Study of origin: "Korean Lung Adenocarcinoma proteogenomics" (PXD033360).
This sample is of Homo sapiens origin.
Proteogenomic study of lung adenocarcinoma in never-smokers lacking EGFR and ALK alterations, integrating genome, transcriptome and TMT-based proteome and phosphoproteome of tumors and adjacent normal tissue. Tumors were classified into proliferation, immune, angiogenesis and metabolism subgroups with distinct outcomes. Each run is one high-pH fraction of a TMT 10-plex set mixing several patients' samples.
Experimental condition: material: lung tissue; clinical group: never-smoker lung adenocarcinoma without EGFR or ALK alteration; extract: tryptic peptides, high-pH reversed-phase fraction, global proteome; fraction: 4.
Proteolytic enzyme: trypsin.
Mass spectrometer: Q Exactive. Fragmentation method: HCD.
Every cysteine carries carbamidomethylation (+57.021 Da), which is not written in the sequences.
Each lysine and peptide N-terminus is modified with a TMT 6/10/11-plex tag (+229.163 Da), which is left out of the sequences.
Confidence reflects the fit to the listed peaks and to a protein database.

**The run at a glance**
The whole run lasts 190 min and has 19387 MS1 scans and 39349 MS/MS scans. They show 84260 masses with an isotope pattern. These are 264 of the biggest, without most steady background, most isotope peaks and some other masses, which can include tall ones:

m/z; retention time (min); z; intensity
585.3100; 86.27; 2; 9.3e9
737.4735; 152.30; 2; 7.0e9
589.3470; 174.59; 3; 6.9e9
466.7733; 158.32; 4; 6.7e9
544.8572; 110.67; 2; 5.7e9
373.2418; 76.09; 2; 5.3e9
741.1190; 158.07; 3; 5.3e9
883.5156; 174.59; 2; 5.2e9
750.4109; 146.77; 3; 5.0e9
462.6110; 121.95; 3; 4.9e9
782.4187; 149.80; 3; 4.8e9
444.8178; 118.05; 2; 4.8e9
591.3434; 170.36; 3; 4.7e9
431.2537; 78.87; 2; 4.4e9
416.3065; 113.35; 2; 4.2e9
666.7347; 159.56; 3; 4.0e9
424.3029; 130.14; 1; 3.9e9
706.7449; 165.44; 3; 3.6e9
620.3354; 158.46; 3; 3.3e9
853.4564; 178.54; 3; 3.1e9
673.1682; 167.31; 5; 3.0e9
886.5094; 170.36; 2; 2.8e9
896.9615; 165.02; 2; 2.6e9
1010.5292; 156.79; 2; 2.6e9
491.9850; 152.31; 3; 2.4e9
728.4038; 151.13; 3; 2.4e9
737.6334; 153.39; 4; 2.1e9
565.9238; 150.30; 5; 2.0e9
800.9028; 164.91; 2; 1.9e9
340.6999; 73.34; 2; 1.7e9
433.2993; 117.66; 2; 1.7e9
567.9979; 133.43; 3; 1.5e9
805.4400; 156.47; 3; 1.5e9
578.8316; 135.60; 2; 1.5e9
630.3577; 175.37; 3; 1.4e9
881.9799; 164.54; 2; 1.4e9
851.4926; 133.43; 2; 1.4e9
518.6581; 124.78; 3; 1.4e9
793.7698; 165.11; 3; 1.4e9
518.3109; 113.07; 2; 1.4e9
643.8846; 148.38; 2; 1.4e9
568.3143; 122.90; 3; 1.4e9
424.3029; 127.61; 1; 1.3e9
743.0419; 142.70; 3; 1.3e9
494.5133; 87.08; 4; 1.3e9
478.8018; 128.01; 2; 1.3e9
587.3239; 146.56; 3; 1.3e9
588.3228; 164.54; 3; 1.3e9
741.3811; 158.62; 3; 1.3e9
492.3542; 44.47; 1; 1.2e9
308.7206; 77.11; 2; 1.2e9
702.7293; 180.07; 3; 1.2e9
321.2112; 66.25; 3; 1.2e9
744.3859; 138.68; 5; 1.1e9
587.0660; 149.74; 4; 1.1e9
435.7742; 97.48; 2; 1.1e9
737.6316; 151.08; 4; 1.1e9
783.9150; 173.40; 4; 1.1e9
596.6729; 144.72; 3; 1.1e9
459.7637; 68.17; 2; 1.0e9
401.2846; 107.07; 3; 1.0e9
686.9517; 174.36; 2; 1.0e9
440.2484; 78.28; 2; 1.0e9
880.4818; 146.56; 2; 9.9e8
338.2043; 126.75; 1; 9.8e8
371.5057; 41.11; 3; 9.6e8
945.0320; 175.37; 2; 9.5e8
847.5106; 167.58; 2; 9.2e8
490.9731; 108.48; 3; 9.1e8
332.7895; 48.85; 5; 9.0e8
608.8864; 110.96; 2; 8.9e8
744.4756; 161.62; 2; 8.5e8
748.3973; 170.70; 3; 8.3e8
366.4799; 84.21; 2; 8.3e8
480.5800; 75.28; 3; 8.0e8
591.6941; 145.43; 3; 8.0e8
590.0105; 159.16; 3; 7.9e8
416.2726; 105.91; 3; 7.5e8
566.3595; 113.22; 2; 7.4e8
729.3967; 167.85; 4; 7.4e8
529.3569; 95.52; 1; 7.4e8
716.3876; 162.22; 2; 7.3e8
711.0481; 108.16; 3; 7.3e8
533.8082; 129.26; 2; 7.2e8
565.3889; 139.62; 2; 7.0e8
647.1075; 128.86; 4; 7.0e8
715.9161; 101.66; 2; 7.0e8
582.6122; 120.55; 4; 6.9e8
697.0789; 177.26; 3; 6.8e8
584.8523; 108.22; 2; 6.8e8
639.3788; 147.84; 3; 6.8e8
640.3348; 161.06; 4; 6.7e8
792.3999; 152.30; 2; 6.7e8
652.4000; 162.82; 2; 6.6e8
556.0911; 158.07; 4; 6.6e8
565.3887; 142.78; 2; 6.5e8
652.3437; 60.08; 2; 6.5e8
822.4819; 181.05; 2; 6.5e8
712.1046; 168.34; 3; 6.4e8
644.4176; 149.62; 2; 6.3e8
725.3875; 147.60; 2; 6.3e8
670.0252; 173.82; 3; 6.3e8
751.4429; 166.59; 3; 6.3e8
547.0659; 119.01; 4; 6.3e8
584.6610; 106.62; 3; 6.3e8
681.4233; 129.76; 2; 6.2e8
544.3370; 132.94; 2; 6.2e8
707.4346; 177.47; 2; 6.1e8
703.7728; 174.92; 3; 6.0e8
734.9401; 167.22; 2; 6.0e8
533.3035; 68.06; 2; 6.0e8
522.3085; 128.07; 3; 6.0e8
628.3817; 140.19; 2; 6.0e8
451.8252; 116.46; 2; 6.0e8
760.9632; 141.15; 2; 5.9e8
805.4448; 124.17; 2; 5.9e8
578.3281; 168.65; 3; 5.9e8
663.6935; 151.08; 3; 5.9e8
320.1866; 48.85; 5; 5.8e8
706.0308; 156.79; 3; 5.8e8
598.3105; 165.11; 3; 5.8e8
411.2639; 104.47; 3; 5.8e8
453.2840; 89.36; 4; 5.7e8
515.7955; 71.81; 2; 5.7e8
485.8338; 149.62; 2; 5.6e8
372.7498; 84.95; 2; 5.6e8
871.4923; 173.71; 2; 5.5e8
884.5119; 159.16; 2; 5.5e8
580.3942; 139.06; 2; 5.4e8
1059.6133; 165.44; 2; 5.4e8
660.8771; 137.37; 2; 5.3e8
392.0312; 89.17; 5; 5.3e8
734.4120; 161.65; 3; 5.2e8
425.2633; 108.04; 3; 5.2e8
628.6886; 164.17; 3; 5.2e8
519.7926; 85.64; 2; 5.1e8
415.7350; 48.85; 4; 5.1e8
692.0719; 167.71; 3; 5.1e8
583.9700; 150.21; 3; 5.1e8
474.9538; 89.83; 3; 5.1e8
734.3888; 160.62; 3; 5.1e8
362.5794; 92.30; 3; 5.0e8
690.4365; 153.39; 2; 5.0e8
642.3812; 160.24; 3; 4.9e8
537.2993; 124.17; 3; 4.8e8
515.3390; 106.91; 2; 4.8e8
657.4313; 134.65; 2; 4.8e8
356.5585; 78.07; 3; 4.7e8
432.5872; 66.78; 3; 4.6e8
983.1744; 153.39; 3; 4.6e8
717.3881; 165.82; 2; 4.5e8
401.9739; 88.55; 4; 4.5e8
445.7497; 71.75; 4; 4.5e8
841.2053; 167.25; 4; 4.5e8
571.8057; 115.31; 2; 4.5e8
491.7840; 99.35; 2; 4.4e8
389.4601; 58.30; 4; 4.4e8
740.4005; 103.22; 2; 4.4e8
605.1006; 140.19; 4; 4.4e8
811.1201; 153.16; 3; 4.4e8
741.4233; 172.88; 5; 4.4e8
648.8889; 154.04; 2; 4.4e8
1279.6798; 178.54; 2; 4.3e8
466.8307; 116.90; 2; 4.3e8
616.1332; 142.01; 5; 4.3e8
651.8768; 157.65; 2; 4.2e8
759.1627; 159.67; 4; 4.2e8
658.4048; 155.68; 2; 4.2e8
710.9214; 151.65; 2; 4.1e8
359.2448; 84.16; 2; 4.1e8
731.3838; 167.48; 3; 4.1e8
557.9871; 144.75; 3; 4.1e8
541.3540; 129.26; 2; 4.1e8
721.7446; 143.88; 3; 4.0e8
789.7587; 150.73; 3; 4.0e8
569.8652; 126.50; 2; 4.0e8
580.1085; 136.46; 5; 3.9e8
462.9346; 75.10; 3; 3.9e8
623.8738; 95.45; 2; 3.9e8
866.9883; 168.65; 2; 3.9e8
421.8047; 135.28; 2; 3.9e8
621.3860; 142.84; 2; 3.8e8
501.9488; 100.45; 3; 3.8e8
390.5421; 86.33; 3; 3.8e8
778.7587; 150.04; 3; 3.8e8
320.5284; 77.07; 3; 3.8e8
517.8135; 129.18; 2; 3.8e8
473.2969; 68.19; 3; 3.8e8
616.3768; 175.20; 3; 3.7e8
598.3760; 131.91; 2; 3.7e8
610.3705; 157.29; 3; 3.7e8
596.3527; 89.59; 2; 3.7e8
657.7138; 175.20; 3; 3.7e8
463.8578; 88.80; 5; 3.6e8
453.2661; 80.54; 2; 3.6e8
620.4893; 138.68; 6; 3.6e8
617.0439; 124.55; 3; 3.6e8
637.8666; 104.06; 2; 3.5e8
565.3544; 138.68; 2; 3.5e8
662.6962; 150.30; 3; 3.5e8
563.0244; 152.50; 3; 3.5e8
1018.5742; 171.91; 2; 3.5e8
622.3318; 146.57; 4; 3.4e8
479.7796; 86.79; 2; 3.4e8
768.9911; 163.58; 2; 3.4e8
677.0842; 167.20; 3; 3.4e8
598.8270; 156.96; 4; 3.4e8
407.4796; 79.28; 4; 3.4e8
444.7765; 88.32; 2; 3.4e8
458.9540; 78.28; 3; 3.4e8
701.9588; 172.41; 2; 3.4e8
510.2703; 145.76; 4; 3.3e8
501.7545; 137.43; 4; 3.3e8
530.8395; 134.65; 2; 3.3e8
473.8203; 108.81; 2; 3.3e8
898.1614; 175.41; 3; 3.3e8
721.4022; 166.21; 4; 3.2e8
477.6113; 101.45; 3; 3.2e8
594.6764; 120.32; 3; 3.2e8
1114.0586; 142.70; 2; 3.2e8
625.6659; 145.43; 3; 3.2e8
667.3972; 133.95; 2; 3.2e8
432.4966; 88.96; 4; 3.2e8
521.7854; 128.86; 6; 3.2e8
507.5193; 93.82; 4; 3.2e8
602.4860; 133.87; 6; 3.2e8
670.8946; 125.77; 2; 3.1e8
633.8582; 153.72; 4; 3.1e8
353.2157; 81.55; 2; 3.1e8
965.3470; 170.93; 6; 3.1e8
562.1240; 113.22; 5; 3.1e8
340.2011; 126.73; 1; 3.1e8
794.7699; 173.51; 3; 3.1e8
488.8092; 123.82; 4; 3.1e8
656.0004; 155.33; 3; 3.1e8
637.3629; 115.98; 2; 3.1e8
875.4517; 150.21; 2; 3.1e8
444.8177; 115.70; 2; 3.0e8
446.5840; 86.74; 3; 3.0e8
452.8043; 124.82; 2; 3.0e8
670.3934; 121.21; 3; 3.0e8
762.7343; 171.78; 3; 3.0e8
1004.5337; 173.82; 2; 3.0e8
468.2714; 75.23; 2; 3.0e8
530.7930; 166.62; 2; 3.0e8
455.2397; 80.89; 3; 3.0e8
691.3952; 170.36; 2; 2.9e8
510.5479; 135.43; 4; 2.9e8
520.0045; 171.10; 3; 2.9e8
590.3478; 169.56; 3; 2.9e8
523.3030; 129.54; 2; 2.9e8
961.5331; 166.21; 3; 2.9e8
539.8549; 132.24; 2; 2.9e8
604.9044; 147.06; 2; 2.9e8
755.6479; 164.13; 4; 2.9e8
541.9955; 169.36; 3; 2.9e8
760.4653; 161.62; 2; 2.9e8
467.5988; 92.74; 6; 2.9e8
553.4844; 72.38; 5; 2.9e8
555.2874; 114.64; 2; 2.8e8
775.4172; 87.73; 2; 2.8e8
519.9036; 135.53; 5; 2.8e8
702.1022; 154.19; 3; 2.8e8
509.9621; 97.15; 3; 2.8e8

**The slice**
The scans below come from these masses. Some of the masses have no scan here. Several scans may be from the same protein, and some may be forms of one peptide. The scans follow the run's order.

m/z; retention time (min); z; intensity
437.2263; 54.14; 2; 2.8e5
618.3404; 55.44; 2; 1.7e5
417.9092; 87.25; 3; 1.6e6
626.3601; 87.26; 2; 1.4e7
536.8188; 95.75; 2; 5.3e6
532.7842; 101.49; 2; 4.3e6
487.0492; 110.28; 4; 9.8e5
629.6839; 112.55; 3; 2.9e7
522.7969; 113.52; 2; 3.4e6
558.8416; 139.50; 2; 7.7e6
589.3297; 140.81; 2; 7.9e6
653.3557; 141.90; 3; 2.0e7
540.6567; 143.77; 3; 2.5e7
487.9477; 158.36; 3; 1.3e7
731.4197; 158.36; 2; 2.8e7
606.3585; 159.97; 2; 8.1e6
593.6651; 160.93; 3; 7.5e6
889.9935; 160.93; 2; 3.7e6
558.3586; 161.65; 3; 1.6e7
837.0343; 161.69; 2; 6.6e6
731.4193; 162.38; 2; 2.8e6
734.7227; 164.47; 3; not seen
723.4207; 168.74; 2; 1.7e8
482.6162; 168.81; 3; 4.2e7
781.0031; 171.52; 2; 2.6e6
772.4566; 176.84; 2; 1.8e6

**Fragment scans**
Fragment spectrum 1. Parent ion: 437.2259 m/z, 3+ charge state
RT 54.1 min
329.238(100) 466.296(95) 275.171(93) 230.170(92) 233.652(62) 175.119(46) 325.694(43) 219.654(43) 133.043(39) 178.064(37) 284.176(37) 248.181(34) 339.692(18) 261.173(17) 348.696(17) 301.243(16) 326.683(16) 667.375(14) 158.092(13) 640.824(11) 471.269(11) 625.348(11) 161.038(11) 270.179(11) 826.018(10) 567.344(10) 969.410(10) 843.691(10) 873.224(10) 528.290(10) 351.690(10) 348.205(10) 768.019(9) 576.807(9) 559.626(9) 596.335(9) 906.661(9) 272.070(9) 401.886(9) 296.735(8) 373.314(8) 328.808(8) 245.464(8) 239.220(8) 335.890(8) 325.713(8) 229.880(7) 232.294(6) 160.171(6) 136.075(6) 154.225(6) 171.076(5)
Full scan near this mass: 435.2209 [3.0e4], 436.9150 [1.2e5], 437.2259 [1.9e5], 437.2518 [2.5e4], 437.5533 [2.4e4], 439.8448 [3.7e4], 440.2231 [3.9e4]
Peak labels: none
Top hit: no reliable match

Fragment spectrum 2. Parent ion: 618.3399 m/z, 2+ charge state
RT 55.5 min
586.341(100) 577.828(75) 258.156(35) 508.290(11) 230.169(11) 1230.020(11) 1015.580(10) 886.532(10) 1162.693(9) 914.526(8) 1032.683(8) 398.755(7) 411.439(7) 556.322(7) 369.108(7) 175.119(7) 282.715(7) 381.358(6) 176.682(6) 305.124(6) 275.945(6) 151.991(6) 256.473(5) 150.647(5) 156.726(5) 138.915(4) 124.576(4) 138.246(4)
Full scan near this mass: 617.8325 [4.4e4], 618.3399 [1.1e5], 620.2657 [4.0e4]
Peak labels: none
Top hit: no reliable match

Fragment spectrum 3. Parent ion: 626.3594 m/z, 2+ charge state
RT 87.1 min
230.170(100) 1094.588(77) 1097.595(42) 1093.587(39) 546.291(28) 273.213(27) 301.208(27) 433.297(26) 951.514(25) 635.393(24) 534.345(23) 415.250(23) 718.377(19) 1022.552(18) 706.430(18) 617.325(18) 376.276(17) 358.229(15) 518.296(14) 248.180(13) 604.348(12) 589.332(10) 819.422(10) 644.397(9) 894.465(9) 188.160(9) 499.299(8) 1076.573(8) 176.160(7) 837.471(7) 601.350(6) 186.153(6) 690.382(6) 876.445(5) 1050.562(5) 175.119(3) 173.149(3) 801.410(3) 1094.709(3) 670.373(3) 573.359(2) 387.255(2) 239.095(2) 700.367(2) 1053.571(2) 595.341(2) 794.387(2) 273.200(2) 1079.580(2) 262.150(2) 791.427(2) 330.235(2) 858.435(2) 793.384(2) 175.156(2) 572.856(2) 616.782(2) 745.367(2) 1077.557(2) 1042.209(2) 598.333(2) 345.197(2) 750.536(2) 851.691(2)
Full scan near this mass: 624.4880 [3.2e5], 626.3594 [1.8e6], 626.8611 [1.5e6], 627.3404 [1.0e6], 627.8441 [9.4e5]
Peak labels:
m/z 230.170: cleaved tag
m/z 273.213: a1+
m/z 301.208: b1+
m/z 330.235: a2+
m/z 358.229: b2+
m/z 376.276: y1+
m/z 387.255: a3+
m/z 415.250: b3+
m/z 433.297: y2+
m/z 518.296: a4+
m/z 534.345: y3+
m/z 546.291: b4+
m/z 589.332: a5+
m/z 617.325: b5+
m/z 635.393: y4+
m/z 690.382: a6+
m/z 700.367: b6-H2O+
m/z 706.430: y5+
m/z 718.377: b6+
m/z 791.427: a7+
m/z 801.410: b7-H2O+
m/z 819.422: b7+
m/z 837.471: y6+
m/z 858.435: b8-H2O+
m/z 876.445: b8+
m/z 951.514: y8+
Top hit: AGGMATTGK
Certainty: secure
From: Fructose-1,6-bisphosphatase 1 (FBP1, P09467)

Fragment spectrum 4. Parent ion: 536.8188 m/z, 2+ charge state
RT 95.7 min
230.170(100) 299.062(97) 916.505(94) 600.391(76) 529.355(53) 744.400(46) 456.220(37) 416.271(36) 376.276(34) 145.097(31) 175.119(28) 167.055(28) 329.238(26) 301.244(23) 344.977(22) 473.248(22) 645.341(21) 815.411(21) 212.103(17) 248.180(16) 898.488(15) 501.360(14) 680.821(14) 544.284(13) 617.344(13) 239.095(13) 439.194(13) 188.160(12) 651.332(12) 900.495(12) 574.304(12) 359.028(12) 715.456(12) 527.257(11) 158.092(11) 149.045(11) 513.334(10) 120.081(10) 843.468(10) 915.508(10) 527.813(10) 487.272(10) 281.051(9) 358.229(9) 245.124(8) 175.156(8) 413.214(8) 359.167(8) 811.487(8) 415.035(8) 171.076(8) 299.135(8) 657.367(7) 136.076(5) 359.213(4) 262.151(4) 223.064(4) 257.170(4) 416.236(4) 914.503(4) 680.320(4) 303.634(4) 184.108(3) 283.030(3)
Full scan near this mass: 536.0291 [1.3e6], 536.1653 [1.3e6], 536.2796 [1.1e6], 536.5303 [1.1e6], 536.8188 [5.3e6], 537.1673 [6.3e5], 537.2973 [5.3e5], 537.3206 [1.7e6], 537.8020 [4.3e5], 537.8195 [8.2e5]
Peak labels:
m/z 158.092: y1-NH3+
m/z 175.119: y1+
m/z 230.170: cleaved tag
m/z 245.124: y2-NH3+
m/z 262.151: y2+
m/z 299.135: internal-PNS
m/z 301.244: a1+
m/z 329.238: b1+
m/z 359.167: y3-NH3+
m/z 416.271: b2+
m/z 456.220: y4-NH3+
m/z 473.248: y4+
m/z 501.360: a3+
m/z 527.257: y5-NH3+
m/z 527.813: parent-H2O++
m/z 529.355: b3+
m/z 544.284: y5+
m/z 600.391: b4+
m/z 657.367: y6+
m/z 744.400: y7+
m/z 811.487: b6+
Top hit: VSLAPNSR
Certainty: secure
From: Semaphorin-7A (SEMA7A, O75326)

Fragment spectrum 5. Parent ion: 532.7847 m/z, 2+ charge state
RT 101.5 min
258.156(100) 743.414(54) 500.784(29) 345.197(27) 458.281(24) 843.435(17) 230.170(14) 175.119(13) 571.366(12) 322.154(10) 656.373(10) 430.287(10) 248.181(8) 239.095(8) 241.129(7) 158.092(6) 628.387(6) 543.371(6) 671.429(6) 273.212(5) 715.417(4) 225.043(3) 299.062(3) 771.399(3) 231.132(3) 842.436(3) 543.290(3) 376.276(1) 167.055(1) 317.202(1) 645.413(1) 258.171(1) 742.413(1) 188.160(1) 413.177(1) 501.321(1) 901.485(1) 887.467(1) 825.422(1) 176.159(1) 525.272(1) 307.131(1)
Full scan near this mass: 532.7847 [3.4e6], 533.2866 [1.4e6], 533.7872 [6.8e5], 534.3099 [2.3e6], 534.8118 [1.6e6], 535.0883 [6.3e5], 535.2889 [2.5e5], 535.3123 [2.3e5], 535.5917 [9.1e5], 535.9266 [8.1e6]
Peak labels:
m/z 158.092: y1-NH3+
m/z 175.119: y1+
m/z 230.170: cleaved tag
m/z 239.095: y4-NH3++
m/z 258.156: y2-CH4SO+
m/z 317.202: a1+
m/z 322.154: y2+
m/z 345.197: b1+
m/z 430.287: a2+
m/z 458.281: b2+
m/z 500.784: parent-CH4SO++
m/z 543.290: y5-CH4SO+
m/z 543.371: a3+
m/z 571.366: b3+
m/z 628.387: b4+
m/z 656.373: y6-CH4SO+
m/z 715.417: a5+
m/z 743.414: b5+
Top hit: DLIGDM[Oxidation]R
Certainty: secure
From: Annexin A10 (ANXA10, Q9UJ72)

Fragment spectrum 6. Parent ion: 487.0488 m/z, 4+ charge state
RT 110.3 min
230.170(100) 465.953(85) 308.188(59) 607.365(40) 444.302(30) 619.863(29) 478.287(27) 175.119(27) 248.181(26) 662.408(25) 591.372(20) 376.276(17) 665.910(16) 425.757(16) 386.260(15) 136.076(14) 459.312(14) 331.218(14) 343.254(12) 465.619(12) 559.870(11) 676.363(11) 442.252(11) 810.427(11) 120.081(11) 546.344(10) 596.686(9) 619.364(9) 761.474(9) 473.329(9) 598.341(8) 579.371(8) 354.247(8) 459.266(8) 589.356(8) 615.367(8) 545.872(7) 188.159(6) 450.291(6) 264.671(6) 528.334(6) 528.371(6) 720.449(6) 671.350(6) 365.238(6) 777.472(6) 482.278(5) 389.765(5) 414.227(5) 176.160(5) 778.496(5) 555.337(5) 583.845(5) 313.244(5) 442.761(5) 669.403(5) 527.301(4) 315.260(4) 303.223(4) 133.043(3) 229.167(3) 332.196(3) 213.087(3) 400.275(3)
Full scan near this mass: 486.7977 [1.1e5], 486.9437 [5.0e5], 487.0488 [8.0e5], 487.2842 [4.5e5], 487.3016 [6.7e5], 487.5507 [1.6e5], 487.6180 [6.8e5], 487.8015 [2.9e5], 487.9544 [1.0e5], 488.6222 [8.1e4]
Peak labels:
m/z 120.081: Imm-F
m/z 175.119: y1+
m/z 230.170: cleaved tag
m/z 303.223: a1+
m/z 308.188: y5++
m/z 331.218: b1+
m/z 332.196: internal-FLA
m/z 414.227: y7++
m/z 442.252: y3-NH3+
m/z 450.291: a2+
m/z 478.287: b2+
m/z 528.371: internal-AVK
m/z 559.870: b6++
m/z 583.845: y8-H2O++
m/z 591.372: b3+
m/z 598.341: y5-NH3+
m/z 615.367: y5+
m/z 662.408: b4+
m/z 665.910: b8++
m/z 761.474: b5+
m/z 810.427: y7-NH3+
Top hit: TFLAVKPDGVQRR
Certainty: secure
From: Nucleoside diphosphate kinase 3 (NME3, Q13232)

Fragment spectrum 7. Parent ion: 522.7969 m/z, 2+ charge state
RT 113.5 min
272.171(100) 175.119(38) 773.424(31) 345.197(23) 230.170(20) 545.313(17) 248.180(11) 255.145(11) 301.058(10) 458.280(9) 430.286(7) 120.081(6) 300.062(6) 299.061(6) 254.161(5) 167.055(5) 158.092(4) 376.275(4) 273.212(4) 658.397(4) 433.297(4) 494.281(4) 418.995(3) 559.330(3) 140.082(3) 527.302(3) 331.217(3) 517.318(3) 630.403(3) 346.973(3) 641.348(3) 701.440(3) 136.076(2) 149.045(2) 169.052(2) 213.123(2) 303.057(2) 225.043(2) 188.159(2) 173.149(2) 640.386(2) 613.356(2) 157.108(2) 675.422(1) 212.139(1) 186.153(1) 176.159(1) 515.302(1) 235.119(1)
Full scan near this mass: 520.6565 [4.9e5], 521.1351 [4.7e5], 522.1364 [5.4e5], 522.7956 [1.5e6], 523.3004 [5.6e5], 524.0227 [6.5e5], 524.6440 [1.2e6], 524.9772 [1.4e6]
Peak labels:
m/z 157.108: y1-H2O+
m/z 158.092: y1-NH3+
m/z 175.119: y1+
m/z 230.170: cleaved tag
m/z 254.161: y2-H2O+
m/z 255.145: y2-NH3+
m/z 272.171: y2+
m/z 345.197: b1+
m/z 430.286: a2+
m/z 458.280: b2+
m/z 517.318: a3+
m/z 527.302: b3-H2O+
m/z 545.313: b3+
m/z 630.403: a4+
m/z 640.386: b4-H2O+
m/z 658.397: b4+
m/z 773.424: b5+
Top hit: DLSIDPR
Certainty: secure
From: WD repeat-containing protein 81 (WDR81, Q562E7)

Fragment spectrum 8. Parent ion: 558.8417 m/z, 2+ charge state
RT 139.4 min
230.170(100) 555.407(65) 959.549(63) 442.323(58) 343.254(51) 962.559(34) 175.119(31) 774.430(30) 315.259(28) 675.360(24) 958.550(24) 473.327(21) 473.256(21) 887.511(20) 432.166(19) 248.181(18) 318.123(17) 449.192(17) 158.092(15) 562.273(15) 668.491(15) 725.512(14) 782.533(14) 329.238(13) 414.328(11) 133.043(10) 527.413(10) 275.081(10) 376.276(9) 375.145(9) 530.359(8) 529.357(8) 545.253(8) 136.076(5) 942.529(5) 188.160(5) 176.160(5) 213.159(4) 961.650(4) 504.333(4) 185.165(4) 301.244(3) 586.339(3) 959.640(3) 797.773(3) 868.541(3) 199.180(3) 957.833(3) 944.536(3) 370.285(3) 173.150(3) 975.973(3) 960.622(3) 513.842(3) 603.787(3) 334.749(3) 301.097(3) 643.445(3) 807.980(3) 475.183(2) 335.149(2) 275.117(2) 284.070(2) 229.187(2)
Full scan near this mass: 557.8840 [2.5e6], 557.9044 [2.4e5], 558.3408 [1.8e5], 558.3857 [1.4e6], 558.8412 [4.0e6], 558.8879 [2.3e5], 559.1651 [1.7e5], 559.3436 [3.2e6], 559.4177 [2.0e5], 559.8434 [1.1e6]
Peak labels:
m/z 133.043: Imm-C(cam)
m/z 158.092: y1-NH3+
m/z 175.119: y1+
m/z 185.165: internal-VL-CO
m/z 213.159: internal-VL
m/z 230.170: cleaved tag
m/z 275.081: internal-GGC
m/z 315.259: a1+
m/z 318.123: y2-NH3+
m/z 335.149: y2+
m/z 343.254: b1+
m/z 375.145: y3-NH3+
m/z 414.328: a2+
m/z 432.166: y4-NH3+
m/z 442.323: b2+
m/z 449.192: y4+
m/z 527.413: a3+
m/z 545.253: y5-NH3+
m/z 555.407: b3+
m/z 562.273: y5+
m/z 668.491: b4+
m/z 675.360: y6+
m/z 725.512: b5+
m/z 774.430: y7+
m/z 782.533: b6+
Top hit: LVLIGGCR
Certainty: secure
From: GDP-Man:Man(3)GlcNAc(2)-PP-Dol alpha-1,2-mannosyltransferase (ALG11, Q2TAA5)

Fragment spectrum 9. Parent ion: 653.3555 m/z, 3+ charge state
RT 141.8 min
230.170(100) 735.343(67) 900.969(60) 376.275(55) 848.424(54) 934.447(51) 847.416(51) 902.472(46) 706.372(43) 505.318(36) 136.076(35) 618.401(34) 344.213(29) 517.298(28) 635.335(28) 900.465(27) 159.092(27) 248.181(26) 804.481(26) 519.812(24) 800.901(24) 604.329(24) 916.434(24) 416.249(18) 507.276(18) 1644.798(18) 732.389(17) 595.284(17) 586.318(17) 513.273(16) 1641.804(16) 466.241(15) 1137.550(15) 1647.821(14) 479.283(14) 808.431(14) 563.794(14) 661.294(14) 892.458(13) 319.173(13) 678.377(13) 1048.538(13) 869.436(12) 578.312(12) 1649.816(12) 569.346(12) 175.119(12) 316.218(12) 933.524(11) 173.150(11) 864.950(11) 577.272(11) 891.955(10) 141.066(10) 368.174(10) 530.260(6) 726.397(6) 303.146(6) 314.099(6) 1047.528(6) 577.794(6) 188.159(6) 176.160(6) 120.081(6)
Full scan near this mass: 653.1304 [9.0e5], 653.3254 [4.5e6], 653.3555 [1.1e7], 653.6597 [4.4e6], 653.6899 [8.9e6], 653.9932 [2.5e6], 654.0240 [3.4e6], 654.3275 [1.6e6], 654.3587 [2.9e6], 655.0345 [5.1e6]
Peak labels:
m/z 136.076: Imm-Y
m/z 159.092: Imm-W
m/z 230.170: cleaved tag
m/z 316.218: a1+
m/z 344.213: b1+
m/z 376.275: y1+
m/z 479.283: a2+
m/z 505.318: y2+
m/z 507.276: b2+
m/z 513.273: b7++
m/z 577.794: b8++
m/z 578.312: b3+
m/z 618.401: y3+
m/z 635.335: b4+
m/z 678.377: a5+
m/z 706.372: b5+
m/z 726.397: y10++
m/z 804.481: y4+
m/z 869.436: b6+
m/z 933.524: y5+
m/z 1137.550: b8-NH3+
Top hit: NYAGAYREWLEK
Certainty: secure
From: Thiosulfate:glutathione sulfurtransferase (TSTD1, Q8NFU3)

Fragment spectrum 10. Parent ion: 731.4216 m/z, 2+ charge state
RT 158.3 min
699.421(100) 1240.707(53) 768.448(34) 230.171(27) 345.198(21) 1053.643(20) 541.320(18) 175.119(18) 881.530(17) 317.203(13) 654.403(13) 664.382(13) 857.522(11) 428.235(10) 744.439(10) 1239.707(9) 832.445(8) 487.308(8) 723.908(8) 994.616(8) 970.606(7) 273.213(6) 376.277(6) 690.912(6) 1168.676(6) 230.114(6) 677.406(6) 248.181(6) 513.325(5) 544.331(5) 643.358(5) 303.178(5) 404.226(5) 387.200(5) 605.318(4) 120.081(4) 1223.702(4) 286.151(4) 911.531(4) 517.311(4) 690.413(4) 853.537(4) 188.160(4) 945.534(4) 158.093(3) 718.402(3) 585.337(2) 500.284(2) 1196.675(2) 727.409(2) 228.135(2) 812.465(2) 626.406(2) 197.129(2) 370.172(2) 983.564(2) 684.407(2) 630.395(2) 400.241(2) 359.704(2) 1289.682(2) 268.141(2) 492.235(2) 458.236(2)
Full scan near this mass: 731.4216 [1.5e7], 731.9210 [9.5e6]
Peak labels:
m/z 158.093: y1-NH3+
m/z 175.119: y1+
m/z 230.171: cleaved tag
m/z 286.151: y2-NH3+
m/z 303.178: y2+
m/z 317.203: a1+
m/z 345.198: b1+
m/z 387.200: y3-NH3+
m/z 404.226: y3+
m/z 428.235: b2-CH4SO+
m/z 492.235: b2+
m/z 500.284: y4-NH3+
m/z 517.311: y4+
m/z 541.320: b3-CH4SO+
m/z 605.318: b3+
m/z 630.395: y5+
m/z 654.403: b4-CH4SO+
m/z 699.421: parent-CH4SO++
m/z 718.402: b4+
m/z 727.409: y6-NH3+
m/z 744.439: y6+
m/z 768.448: b5-CH4SO+
m/z 832.445: b5+
m/z 857.522: y7+
m/z 881.530: b6-CH4SO+
m/z 945.534: b6+
m/z 970.606: y8+
m/z 994.616: b7-CH4SO+
m/z 1053.643: y9-CH4SO+
Top hit: DM[Oxidation]LINILTQR
Certainty: secure
From: Annexin A10 (ANXA10, Q9UJ72)

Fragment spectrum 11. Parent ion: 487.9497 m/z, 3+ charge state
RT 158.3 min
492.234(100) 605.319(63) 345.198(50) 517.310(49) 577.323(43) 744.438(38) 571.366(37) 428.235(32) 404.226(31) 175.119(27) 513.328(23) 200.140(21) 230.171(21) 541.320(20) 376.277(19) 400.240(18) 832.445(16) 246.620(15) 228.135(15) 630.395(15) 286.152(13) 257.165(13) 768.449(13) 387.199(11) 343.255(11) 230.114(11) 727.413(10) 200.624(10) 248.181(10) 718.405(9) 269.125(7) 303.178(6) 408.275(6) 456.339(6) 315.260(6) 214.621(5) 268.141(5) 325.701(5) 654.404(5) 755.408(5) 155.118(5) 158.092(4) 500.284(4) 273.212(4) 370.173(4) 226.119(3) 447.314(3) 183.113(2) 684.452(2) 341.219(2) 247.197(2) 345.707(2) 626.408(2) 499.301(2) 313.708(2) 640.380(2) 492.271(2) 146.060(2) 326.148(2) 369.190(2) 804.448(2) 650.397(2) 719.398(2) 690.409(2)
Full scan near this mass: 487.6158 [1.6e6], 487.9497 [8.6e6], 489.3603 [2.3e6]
Same neutral mass as scan 10, at another charge and at about the same time. Recurring here: scan 10's b4+, b5+, y1+, y2+, y3+, y4+, y5+ and y6+.
Peak labels:
m/z 158.092: y1-NH3+
m/z 175.119: y1+
m/z 200.140: internal-IN-CO
m/z 228.135: internal-IN
m/z 230.114: internal-TQ
m/z 230.171: cleaved tag
m/z 286.152: y2-NH3+
m/z 303.178: y2+
m/z 341.219: internal-LIN
m/z 345.198: b1+
m/z 387.199: y3-NH3+
m/z 404.226: y3+
m/z 428.235: b2-CH4SO+
m/z 492.234: b2+
m/z 499.301: y4-H2O+
m/z 500.284: y4-NH3+
m/z 517.310: y4+
m/z 541.320: b3-CH4SO+
m/z 577.323: a3+
m/z 605.319: b3+
m/z 630.395: y5+
m/z 654.404: b4-CH4SO+
m/z 690.409: a4+
m/z 718.405: b4+
m/z 727.413: y6-NH3+
m/z 744.438: y6+
m/z 768.449: b5-CH4SO+
m/z 804.448: a5+
m/z 832.445: b5+
Top hit: DM[Oxidation]LINILTQR
Certainty: secure
From: Annexin A10 (ANXA10, Q9UJ72)

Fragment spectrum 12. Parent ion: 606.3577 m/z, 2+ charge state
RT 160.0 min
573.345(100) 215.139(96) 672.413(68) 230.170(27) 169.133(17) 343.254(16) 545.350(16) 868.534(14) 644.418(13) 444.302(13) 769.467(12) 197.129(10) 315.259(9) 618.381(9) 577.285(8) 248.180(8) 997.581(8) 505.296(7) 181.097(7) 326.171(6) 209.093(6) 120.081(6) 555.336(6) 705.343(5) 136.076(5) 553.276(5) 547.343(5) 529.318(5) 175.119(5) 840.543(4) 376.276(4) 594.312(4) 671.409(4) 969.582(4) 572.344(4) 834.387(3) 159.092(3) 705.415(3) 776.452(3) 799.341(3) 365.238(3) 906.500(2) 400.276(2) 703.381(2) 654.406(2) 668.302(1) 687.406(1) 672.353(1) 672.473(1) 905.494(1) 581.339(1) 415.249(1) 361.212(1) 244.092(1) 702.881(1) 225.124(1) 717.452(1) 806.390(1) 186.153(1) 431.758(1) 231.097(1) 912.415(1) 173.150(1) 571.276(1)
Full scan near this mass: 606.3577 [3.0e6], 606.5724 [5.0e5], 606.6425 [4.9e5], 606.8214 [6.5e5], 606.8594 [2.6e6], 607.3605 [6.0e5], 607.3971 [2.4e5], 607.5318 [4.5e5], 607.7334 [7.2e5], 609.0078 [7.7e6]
Peak labels:
m/z 197.129: y2-H2O+
m/z 215.139: y2+
m/z 230.170: cleaved tag
m/z 231.097: internal-TE
m/z 315.259: a1+
m/z 326.171: y3-H2O+
m/z 343.254: b1+
m/z 444.302: b2+
m/z 545.350: a3+
m/z 555.336: b3-H2O+
m/z 573.345: b3+
m/z 644.418: a4+
m/z 654.406: b4-H2O+
m/z 672.413: b4+
m/z 769.467: b5+
m/z 840.543: a6+
m/z 868.534: b6+
m/z 969.582: a7+
m/z 997.581: b7+
Top hit: LTEVPVEPV
Certainty: secure
From: Pinin (PNN, Q9H307)

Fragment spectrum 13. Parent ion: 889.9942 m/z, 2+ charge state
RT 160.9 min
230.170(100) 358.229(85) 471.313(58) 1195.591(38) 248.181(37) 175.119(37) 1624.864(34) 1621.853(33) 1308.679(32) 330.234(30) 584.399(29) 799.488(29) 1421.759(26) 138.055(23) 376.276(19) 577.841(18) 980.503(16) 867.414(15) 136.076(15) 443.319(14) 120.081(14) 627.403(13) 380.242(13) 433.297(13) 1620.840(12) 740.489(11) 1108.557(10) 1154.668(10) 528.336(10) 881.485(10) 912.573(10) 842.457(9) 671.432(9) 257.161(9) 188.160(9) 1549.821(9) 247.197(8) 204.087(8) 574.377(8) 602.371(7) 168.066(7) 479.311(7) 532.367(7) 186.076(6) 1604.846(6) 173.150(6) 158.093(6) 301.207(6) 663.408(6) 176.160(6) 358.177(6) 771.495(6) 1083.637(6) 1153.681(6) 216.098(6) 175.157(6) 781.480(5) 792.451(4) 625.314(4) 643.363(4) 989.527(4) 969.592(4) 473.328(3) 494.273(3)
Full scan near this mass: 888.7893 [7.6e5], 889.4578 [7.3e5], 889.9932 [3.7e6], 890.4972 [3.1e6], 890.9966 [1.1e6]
Peak labels:
m/z 136.076: Imm-Y
m/z 158.093: y1-NH3+
m/z 175.119: y1+
m/z 216.098: internal-SQ
m/z 230.170: cleaved tag
m/z 257.161: y2-NH3+
m/z 330.234: a1+
m/z 358.229: b1+
m/z 443.319: a2+
m/z 471.313: b2+
m/z 494.273: y4+
m/z 584.399: b3+
m/z 625.314: y5+
m/z 671.432: b4+
m/z 771.495: a5+
m/z 781.480: b5-H2O+
m/z 799.488: b5+
m/z 867.414: y8+
m/z 881.485: parent-NH3++
m/z 912.573: b6+
m/z 969.592: b7+
m/z 980.503: y9+
m/z 1083.637: b8+
m/z 1108.557: y10+
m/z 1154.668: b9+
m/z 1195.591: y11+
m/z 1308.679: y12+
m/z 1421.759: y13+
Top hit: QLISQIGNAMGYVR
Certainty: secure
From: WASH complex subunit 4 (WASHC4, Q2M389)

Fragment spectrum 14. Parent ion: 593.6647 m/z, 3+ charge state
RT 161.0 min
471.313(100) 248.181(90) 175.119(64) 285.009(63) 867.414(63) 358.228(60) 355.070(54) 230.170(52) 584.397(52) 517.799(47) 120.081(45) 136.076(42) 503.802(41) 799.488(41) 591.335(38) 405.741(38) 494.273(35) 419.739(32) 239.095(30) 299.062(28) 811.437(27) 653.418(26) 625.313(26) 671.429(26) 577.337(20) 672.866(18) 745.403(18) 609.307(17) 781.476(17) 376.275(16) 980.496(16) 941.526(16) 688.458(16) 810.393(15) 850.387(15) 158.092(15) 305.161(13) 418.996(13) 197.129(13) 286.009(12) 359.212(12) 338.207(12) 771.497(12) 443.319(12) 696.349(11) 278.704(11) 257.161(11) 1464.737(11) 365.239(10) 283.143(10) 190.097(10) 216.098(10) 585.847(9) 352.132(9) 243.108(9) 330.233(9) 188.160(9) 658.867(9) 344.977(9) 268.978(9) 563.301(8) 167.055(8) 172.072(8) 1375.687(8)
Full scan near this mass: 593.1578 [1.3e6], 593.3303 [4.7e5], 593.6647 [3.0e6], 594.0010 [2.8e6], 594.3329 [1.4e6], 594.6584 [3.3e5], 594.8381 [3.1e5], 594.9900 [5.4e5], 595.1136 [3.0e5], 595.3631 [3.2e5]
The same neutral mass as scan 13, at another charge and at about the same time. Shared peaks include that scan's b3+, b4+, b5+, y1+, y4+, y5+, y8+ and y9+.
Peak labels:
m/z 136.076: Imm-Y
m/z 158.092: y1-NH3+
m/z 172.072: internal-GN
m/z 175.119: y1+
m/z 216.098: internal-SQ
m/z 230.170: cleaved tag
m/z 243.108: internal-GNA
m/z 257.161: y2-NH3+
m/z 330.233: a1+
m/z 352.132: internal-MGY
m/z 358.228: b1+
m/z 443.319: a2+
m/z 471.313: b2+
m/z 494.273: y4+
m/z 584.397: b3+
m/z 625.313: y5+
m/z 653.418: b4-H2O+
m/z 671.429: b4+
m/z 696.349: y6+
m/z 771.497: a5+
m/z 781.476: b5-H2O+
m/z 799.488: b5+
m/z 810.393: y7+
m/z 850.387: y8-NH3+
m/z 867.414: y8+
m/z 980.496: y9+
Top hit: QLISQIGNAMGYVR
Certainty: secure
From: WASH complex subunit 4 (WASHC4, Q2M389)

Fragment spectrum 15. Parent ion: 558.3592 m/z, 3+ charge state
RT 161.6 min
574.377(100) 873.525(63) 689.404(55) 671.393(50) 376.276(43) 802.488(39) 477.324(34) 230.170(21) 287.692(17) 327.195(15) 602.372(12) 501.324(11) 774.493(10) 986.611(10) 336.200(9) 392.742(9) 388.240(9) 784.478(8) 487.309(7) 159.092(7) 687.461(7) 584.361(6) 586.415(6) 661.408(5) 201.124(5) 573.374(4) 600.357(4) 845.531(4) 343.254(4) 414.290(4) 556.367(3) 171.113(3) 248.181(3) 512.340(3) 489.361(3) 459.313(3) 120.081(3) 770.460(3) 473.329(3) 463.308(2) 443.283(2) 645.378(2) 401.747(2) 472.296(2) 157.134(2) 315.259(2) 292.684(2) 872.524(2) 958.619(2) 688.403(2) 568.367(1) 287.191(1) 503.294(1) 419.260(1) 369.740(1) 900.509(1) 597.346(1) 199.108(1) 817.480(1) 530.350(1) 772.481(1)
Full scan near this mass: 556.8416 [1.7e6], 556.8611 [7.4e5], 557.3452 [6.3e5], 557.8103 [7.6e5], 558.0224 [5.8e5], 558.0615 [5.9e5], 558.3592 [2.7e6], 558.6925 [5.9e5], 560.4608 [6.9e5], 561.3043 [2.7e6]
Peak labels:
m/z 171.113: internal-PT-CO
m/z 199.108: internal-PT
m/z 201.124: internal-SL
m/z 230.170: cleaved tag
m/z 287.191: b1+
m/z 287.692: y3++
m/z 376.276: y1+
m/z 388.240: b2+
m/z 459.313: y2-H2O+
m/z 473.329: a3+
m/z 477.324: y2+
m/z 501.324: b3+
m/z 556.367: y3-H2O+
m/z 574.377: y3+
m/z 584.361: b4-H2O+
m/z 602.372: b4+
m/z 661.408: a5+
m/z 671.393: b5-H2O+
m/z 687.461: y4+
m/z 689.404: b5+
m/z 774.493: a6+
m/z 784.478: b6-H2O+
m/z 802.488: b6+
m/z 845.531: a7+
m/z 873.525: b7+
m/z 958.619: a8+
m/z 986.611: b8+
Top hit: GTLTSLALLPTK
Certainty: secure
From: WD repeat-containing protein 81 (WDR81, Q562E7)

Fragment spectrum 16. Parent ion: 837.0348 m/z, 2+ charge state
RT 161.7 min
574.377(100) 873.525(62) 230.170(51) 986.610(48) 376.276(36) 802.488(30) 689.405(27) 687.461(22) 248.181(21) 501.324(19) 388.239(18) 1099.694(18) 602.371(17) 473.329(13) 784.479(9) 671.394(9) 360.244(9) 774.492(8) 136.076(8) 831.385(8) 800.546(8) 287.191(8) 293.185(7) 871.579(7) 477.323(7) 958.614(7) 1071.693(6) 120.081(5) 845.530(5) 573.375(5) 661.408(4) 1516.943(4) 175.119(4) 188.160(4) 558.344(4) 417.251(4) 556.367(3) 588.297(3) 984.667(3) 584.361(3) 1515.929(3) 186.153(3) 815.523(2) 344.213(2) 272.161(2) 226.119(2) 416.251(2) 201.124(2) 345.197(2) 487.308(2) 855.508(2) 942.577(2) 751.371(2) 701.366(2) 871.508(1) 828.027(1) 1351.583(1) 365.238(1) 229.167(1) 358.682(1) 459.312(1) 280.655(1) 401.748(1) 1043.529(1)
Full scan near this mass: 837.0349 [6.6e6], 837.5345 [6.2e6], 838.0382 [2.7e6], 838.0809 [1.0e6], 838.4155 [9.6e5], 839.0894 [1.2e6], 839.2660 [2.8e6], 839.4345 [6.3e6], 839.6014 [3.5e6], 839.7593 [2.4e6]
The same neutral mass as scan 15, in a different charge state and at about the same time. Shared peaks include that scan's b5+, b6+, b7+, b8+, y1+, y2+, y3+ and y4+.
Peak labels:
m/z 201.124: internal-SL
m/z 230.170: cleaved tag
m/z 272.161: internal-SLA
m/z 287.191: b1+
m/z 360.244: a2+
m/z 376.276: y1+
m/z 388.239: b2+
m/z 459.312: y2-H2O+
m/z 473.329: a3+
m/z 477.323: y2+
m/z 501.324: b3+
m/z 556.367: y3-H2O+
m/z 574.377: y3+
m/z 584.361: b4-H2O+
m/z 602.371: b4+
m/z 661.408: a5+
m/z 671.394: b5-H2O+
m/z 687.461: y4+
m/z 689.405: b5+
m/z 774.492: a6+
m/z 784.479: b6-H2O+
m/z 800.546: y5+
m/z 802.488: b6+
m/z 828.027: parent-H2O++
m/z 845.530: a7+
m/z 855.508: b7-H2O+
m/z 871.579: y6+
m/z 873.525: b7+
m/z 958.614: a8+
m/z 984.667: y7+
m/z 986.610: b8+
m/z 1071.693: y8+
m/z 1099.694: b9+
Top hit: GTLTSLALLPTK
Certainty: secure
From: WD repeat-containing protein 81 (WDR81, Q562E7)

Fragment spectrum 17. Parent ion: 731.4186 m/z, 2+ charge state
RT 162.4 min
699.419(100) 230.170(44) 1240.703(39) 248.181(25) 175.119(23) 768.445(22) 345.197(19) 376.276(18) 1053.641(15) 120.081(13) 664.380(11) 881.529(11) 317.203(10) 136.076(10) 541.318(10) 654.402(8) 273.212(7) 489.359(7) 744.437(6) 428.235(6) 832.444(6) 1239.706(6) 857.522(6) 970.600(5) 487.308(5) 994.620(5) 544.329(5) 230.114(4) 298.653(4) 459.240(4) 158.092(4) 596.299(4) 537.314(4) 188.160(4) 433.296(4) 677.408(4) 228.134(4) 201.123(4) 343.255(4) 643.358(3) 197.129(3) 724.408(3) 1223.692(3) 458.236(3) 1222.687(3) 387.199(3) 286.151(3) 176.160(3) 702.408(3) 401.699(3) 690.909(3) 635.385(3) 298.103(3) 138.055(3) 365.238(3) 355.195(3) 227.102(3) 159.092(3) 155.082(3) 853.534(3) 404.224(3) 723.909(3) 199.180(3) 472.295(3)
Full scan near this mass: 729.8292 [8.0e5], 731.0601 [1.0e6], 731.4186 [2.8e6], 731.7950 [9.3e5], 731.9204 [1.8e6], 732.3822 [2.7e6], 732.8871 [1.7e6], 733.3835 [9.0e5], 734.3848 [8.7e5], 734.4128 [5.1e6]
The same neutral mass as scan 11, in a different charge state, but 4 min later. Shared peaks include that scan's b1+, b5+, y1+, y3+ and y6+.
Peak labels:
m/z 158.092: y1-NH3+
m/z 175.119: y1+
m/z 230.170: cleaved tag
m/z 286.151: y2-NH3+
m/z 317.203: a1+
m/z 345.197: b1+
m/z 387.199: y3-NH3+
m/z 404.224: y3+
m/z 428.235: b2-CH4SO+
m/z 541.318: b3-CH4SO+
m/z 654.402: b4-CH4SO+
m/z 699.419: parent-CH4SO++
m/z 744.437: y6+
m/z 768.445: b5-CH4SO+
m/z 832.444: b5+
m/z 857.522: y7+
m/z 881.529: b6-CH4SO+
m/z 970.600: y8+
m/z 994.620: b7-CH4SO+
m/z 1053.641: y9-CH4SO+
Top hit: DM[Oxidation]LINILTQR
Certainty: secure
From: Annexin A10 (ANXA10, Q9UJ72)

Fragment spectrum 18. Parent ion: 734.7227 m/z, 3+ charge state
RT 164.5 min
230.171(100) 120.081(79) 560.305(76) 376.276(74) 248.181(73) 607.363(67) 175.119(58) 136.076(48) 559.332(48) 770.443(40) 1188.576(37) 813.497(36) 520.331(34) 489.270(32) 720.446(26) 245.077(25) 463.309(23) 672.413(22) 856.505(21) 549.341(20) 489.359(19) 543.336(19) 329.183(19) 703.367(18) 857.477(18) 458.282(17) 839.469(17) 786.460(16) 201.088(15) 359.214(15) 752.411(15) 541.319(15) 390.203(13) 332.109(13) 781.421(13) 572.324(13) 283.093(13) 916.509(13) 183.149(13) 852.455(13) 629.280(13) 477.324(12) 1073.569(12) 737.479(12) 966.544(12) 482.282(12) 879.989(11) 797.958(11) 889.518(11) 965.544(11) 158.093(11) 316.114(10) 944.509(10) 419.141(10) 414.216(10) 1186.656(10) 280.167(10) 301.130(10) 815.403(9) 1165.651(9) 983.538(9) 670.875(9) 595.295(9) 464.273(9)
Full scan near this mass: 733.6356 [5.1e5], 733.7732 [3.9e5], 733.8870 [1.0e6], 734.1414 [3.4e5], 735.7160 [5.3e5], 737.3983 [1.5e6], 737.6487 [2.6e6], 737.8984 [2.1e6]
Peak labels:
m/z 120.081: Imm-F
m/z 230.171: cleaved tag
m/z 332.109: internal-SED
m/z 376.276: y1+
m/z 390.203: b1+
m/z 419.141: internal-SSED
m/z 463.309: y2+
m/z 489.270: b2+
m/z 520.331: y3+
m/z 560.305: b3+
m/z 607.363: y4+
m/z 629.280: internal-PLSSED
m/z 720.446: y5+
m/z 770.443: b5+
m/z 839.469: b6-H2O+
m/z 857.477: b6+
m/z 916.509: a7+
m/z 944.509: b7+
m/z 1188.576: b9+
Top hit: CVAPLSSEDFFLSGSK
Certainty: secure
From: WD repeat-containing protein 81 (WDR81, Q562E7)

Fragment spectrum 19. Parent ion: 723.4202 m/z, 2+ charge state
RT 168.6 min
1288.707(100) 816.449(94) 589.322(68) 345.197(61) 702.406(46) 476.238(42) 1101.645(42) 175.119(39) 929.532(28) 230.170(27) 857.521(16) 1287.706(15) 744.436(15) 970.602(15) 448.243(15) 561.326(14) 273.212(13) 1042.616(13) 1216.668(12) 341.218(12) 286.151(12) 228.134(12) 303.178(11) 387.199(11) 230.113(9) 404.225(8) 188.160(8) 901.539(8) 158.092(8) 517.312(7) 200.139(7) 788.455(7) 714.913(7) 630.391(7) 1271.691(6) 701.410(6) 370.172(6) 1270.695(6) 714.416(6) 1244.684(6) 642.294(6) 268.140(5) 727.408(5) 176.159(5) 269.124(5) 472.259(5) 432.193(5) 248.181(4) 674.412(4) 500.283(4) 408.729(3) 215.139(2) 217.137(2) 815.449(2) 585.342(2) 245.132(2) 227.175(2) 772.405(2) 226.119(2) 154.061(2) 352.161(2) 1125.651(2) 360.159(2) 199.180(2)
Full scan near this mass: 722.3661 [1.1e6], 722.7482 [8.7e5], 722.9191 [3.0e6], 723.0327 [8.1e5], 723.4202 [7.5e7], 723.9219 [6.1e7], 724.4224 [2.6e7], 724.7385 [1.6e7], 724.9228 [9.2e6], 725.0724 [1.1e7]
Relative to scan 17, the neutral mass is about 16.00 Da lighter. Shared peaks include that scan's b1+, y1+, y3+, y6+, y7+ and y8+. Moved by the same mass: scan 17's b5+ to 816.449.
Peak labels:
m/z 158.092: y1-NH3+
m/z 175.119: y1+
m/z 199.180: internal-LI-CO
m/z 200.139: internal-IN-CO
m/z 215.139: internal-LT
m/z 217.137: internal-ML-CO
m/z 227.175: internal-LI
m/z 228.134: internal-IN
m/z 230.113: internal-TQ
m/z 230.170: cleaved tag
m/z 245.132: internal-ML
m/z 286.151: y2-NH3+
m/z 303.178: y2+
m/z 341.218: internal-LIN
m/z 345.197: b1+
m/z 387.199: y3-NH3+
m/z 404.225: y3+
m/z 448.243: a2+
m/z 472.259: internal-MLIN
m/z 476.238: b2+
m/z 500.283: y4-NH3+
m/z 517.312: y4+
m/z 561.326: a3+
m/z 589.322: b3+
m/z 630.391: y5+
m/z 674.412: a4+
m/z 702.406: b4+
m/z 714.416: parent-H2O++
m/z 714.913: parent-NH3++
m/z 727.408: y6-NH3+
m/z 744.436: y6+
m/z 788.455: a5+
m/z 816.449: b5+
m/z 857.521: y7+
m/z 901.539: a6+
m/z 929.532: b6+
m/z 970.602: y8+
m/z 1042.616: b7+
m/z 1101.645: y9+
m/z 1125.651: b8-H2O+
Top hit: DMLINILTQR
Certainty: secure
From: Annexin A10 (ANXA10, Q9UJ72)

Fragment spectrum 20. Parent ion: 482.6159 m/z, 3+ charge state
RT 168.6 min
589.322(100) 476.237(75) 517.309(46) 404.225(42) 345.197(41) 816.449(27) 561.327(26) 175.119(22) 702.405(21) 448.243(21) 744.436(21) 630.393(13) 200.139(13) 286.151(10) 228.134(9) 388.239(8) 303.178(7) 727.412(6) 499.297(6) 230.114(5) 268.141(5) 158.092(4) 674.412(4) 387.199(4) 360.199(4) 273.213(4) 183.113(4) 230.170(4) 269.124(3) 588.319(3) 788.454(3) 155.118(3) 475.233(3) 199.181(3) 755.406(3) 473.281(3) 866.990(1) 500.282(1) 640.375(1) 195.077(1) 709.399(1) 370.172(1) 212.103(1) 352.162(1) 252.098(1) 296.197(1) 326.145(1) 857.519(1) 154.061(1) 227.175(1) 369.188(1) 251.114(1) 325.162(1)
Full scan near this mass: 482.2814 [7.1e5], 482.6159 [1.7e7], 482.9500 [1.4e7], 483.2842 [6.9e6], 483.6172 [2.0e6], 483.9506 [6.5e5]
The same neutral mass as scan 19, in a different charge state and at about the same time. Shared peaks include that scan's b5+, y1+, y2+, y3+, y4+, y5+, y6+ and y7+.
Peak labels:
m/z 158.092: y1-NH3+
m/z 175.119: y1+
m/z 199.181: internal-LI-CO
m/z 200.139: internal-IN-CO
m/z 212.103: internal-TQ-H2O
m/z 227.175: internal-LI
m/z 228.134: internal-IN
m/z 230.114: internal-TQ
m/z 230.170: cleaved tag
m/z 286.151: y2-NH3+
m/z 303.178: y2+
m/z 345.197: b1+
m/z 387.199: y3-NH3+
m/z 404.225: y3+
m/z 448.243: a2+
m/z 476.237: b2+
m/z 499.297: y4-H2O+
m/z 500.282: y4-NH3+
m/z 517.309: y4+
m/z 561.327: a3+
m/z 589.322: b3+
m/z 630.393: y5+
m/z 674.412: a4+
m/z 702.405: b4+
m/z 727.412: y6-NH3+
m/z 744.436: y6+
m/z 788.454: a5+
m/z 816.449: b5+
m/z 857.519: y7+
Top hit: DMLINILTQR
Certainty: secure
From: Annexin A10 (ANXA10, Q9UJ72)

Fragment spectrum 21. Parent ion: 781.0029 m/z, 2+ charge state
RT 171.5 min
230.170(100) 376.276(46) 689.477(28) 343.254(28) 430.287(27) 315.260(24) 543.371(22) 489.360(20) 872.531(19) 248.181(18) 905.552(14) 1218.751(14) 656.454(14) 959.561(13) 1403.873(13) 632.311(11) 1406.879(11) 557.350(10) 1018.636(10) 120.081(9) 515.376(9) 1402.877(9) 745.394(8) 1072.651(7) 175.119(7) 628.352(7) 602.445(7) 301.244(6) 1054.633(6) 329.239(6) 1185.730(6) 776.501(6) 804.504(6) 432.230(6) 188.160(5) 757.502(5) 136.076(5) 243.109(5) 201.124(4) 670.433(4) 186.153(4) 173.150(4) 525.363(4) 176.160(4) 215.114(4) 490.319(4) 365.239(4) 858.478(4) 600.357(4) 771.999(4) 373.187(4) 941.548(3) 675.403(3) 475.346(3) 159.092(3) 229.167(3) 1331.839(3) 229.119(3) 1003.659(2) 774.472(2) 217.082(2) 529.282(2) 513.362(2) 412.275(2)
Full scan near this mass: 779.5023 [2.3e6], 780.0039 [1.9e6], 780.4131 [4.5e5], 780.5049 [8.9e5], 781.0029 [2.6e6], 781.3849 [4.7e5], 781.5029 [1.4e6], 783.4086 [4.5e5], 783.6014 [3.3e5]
Peak labels:
m/z 201.124: internal-SL
m/z 217.082: internal-TD
m/z 230.170: cleaved tag
m/z 315.260: a1+
m/z 343.254: b1+
m/z 376.276: y1+
m/z 412.275: b2-H2O+
m/z 430.287: b2+
m/z 489.360: y2+
m/z 515.376: a3+
m/z 525.363: b3-H2O+
m/z 543.371: b3+
m/z 602.445: y3+
m/z 656.454: b4+
m/z 689.477: y4+
m/z 757.502: b5+
m/z 771.999: parent-H2O++
m/z 804.504: y5+
m/z 872.531: b6+
m/z 905.552: y6+
m/z 941.548: b7-H2O+
m/z 959.561: b7+
m/z 1018.636: y7+
m/z 1054.633: b8-H2O+
m/z 1072.651: b8+
m/z 1185.730: b9+
m/z 1218.751: y9+
Top hit: ISLLTDSLLK
Certainty: secure
From: Centrosome-associated protein 350 (CEP350, Q5VT06)

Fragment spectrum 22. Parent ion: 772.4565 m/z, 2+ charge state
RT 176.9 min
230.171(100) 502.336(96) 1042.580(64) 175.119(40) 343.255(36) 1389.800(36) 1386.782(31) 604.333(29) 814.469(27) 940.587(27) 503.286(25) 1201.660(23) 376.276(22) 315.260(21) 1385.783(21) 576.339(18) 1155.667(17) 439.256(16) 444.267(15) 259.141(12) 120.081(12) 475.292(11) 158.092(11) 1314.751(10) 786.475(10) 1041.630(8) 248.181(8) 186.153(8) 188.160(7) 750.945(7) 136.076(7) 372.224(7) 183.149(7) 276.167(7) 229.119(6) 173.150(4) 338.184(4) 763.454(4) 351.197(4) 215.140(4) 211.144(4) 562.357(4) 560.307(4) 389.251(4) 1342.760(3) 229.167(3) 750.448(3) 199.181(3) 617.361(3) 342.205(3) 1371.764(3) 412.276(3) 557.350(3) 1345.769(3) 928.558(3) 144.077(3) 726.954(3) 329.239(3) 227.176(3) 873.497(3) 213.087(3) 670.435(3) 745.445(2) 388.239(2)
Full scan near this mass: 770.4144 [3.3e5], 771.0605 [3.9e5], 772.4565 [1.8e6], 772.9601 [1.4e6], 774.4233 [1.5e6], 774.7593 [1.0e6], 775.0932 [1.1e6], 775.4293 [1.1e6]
Peak labels:
m/z 158.092: y1-NH3+
m/z 175.119: y1+
m/z 183.149: internal-PL-CO
m/z 199.181: internal-LL-CO
m/z 211.144: internal-PL
m/z 215.140: internal-LT
m/z 227.176: internal-LL
m/z 229.119: internal-LD
m/z 230.171: cleaved tag
m/z 259.141: y2-NH3+
m/z 276.167: y2+
m/z 315.260: a1+
m/z 342.205: internal-LLD
m/z 343.255: b1+
m/z 372.224: y3-NH3+
m/z 389.251: y3+
m/z 439.256: internal-PLLD
m/z 475.292: a2+
m/z 502.336: y4+
m/z 503.286: b2+
m/z 576.339: a3+
m/z 604.333: b3+
m/z 617.361: y5+
m/z 763.454: parent-H2O++
m/z 786.475: a5+
m/z 814.469: b5+
m/z 940.587: y8+
m/z 1041.630: y9+
m/z 1042.580: b7+
m/z 1155.667: b8+
m/z 1201.660: y10+
Top hit: LCTPLLDLLTR
Certainty: secure
From: Centrosome-associated protein 350 (CEP350, Q5VT06)

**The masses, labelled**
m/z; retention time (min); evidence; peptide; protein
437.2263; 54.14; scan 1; no label; -
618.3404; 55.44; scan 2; no label; -
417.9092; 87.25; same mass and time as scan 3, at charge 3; AGGMATTGK; FBP1
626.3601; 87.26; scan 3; AGGMATTGK; FBP1
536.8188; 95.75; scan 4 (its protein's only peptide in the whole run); VSLAPNSR; SEMA7A (rests on one peptide)
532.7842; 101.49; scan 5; DLIGDM[Oxidation]R; ANXA10
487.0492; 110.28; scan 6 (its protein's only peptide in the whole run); TFLAVKPDGVQRR; NME3 (rests on one peptide)
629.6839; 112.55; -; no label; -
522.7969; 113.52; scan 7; DLSIDPR; WDR81
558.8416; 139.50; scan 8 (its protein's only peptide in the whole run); LVLIGGCR; ALG11 (rests on one peptide)
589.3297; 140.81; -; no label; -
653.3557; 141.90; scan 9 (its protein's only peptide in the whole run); NYAGAYREWLEK; TSTD1 (rests on one peptide)
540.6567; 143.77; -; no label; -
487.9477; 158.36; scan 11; DM[Oxidation]LINILTQR; ANXA10
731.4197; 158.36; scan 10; DM[Oxidation]LINILTQR; ANXA10
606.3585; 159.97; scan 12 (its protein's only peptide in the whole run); LTEVPVEPV; PNN (rests on one peptide)
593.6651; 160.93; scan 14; QLISQIGNAMGYVR; WASHC4
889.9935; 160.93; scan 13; QLISQIGNAMGYVR; WASHC4
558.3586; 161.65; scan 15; GTLTSLALLPTK; WDR81
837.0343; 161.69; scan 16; GTLTSLALLPTK; WDR81
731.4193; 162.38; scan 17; DM[Oxidation]LINILTQR; ANXA10
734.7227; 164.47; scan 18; CVAPLSSEDFFLSGSK; WDR81
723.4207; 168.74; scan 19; DMLINILTQR; ANXA10
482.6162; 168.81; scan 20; DMLINILTQR; ANXA10
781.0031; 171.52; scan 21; ISLLTDSLLK; CEP350
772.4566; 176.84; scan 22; LCTPLLDLLTR; CEP350

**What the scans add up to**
- Scans 5, 10, 11, 17, 19 and 20: 2 peptides of Annexin A10 (ANXA10, Q9UJ72). These scans cover residues 38-47 and 66-72 of its 324 residues.
- Scans 7, 15, 16 and 18: 3 peptides of WD repeat-containing protein 81 (WDR81, Q562E7). These scans cover residues 37-43, 1653-1668 and 1914-1925 of its 1941 residues.
- Scans 21 and 22: 2 peptides of Centrosome-associated protein 350 (CEP350, Q5VT06). These scans cover residues 2715-2725 and 2751-2760 of its 3117 residues.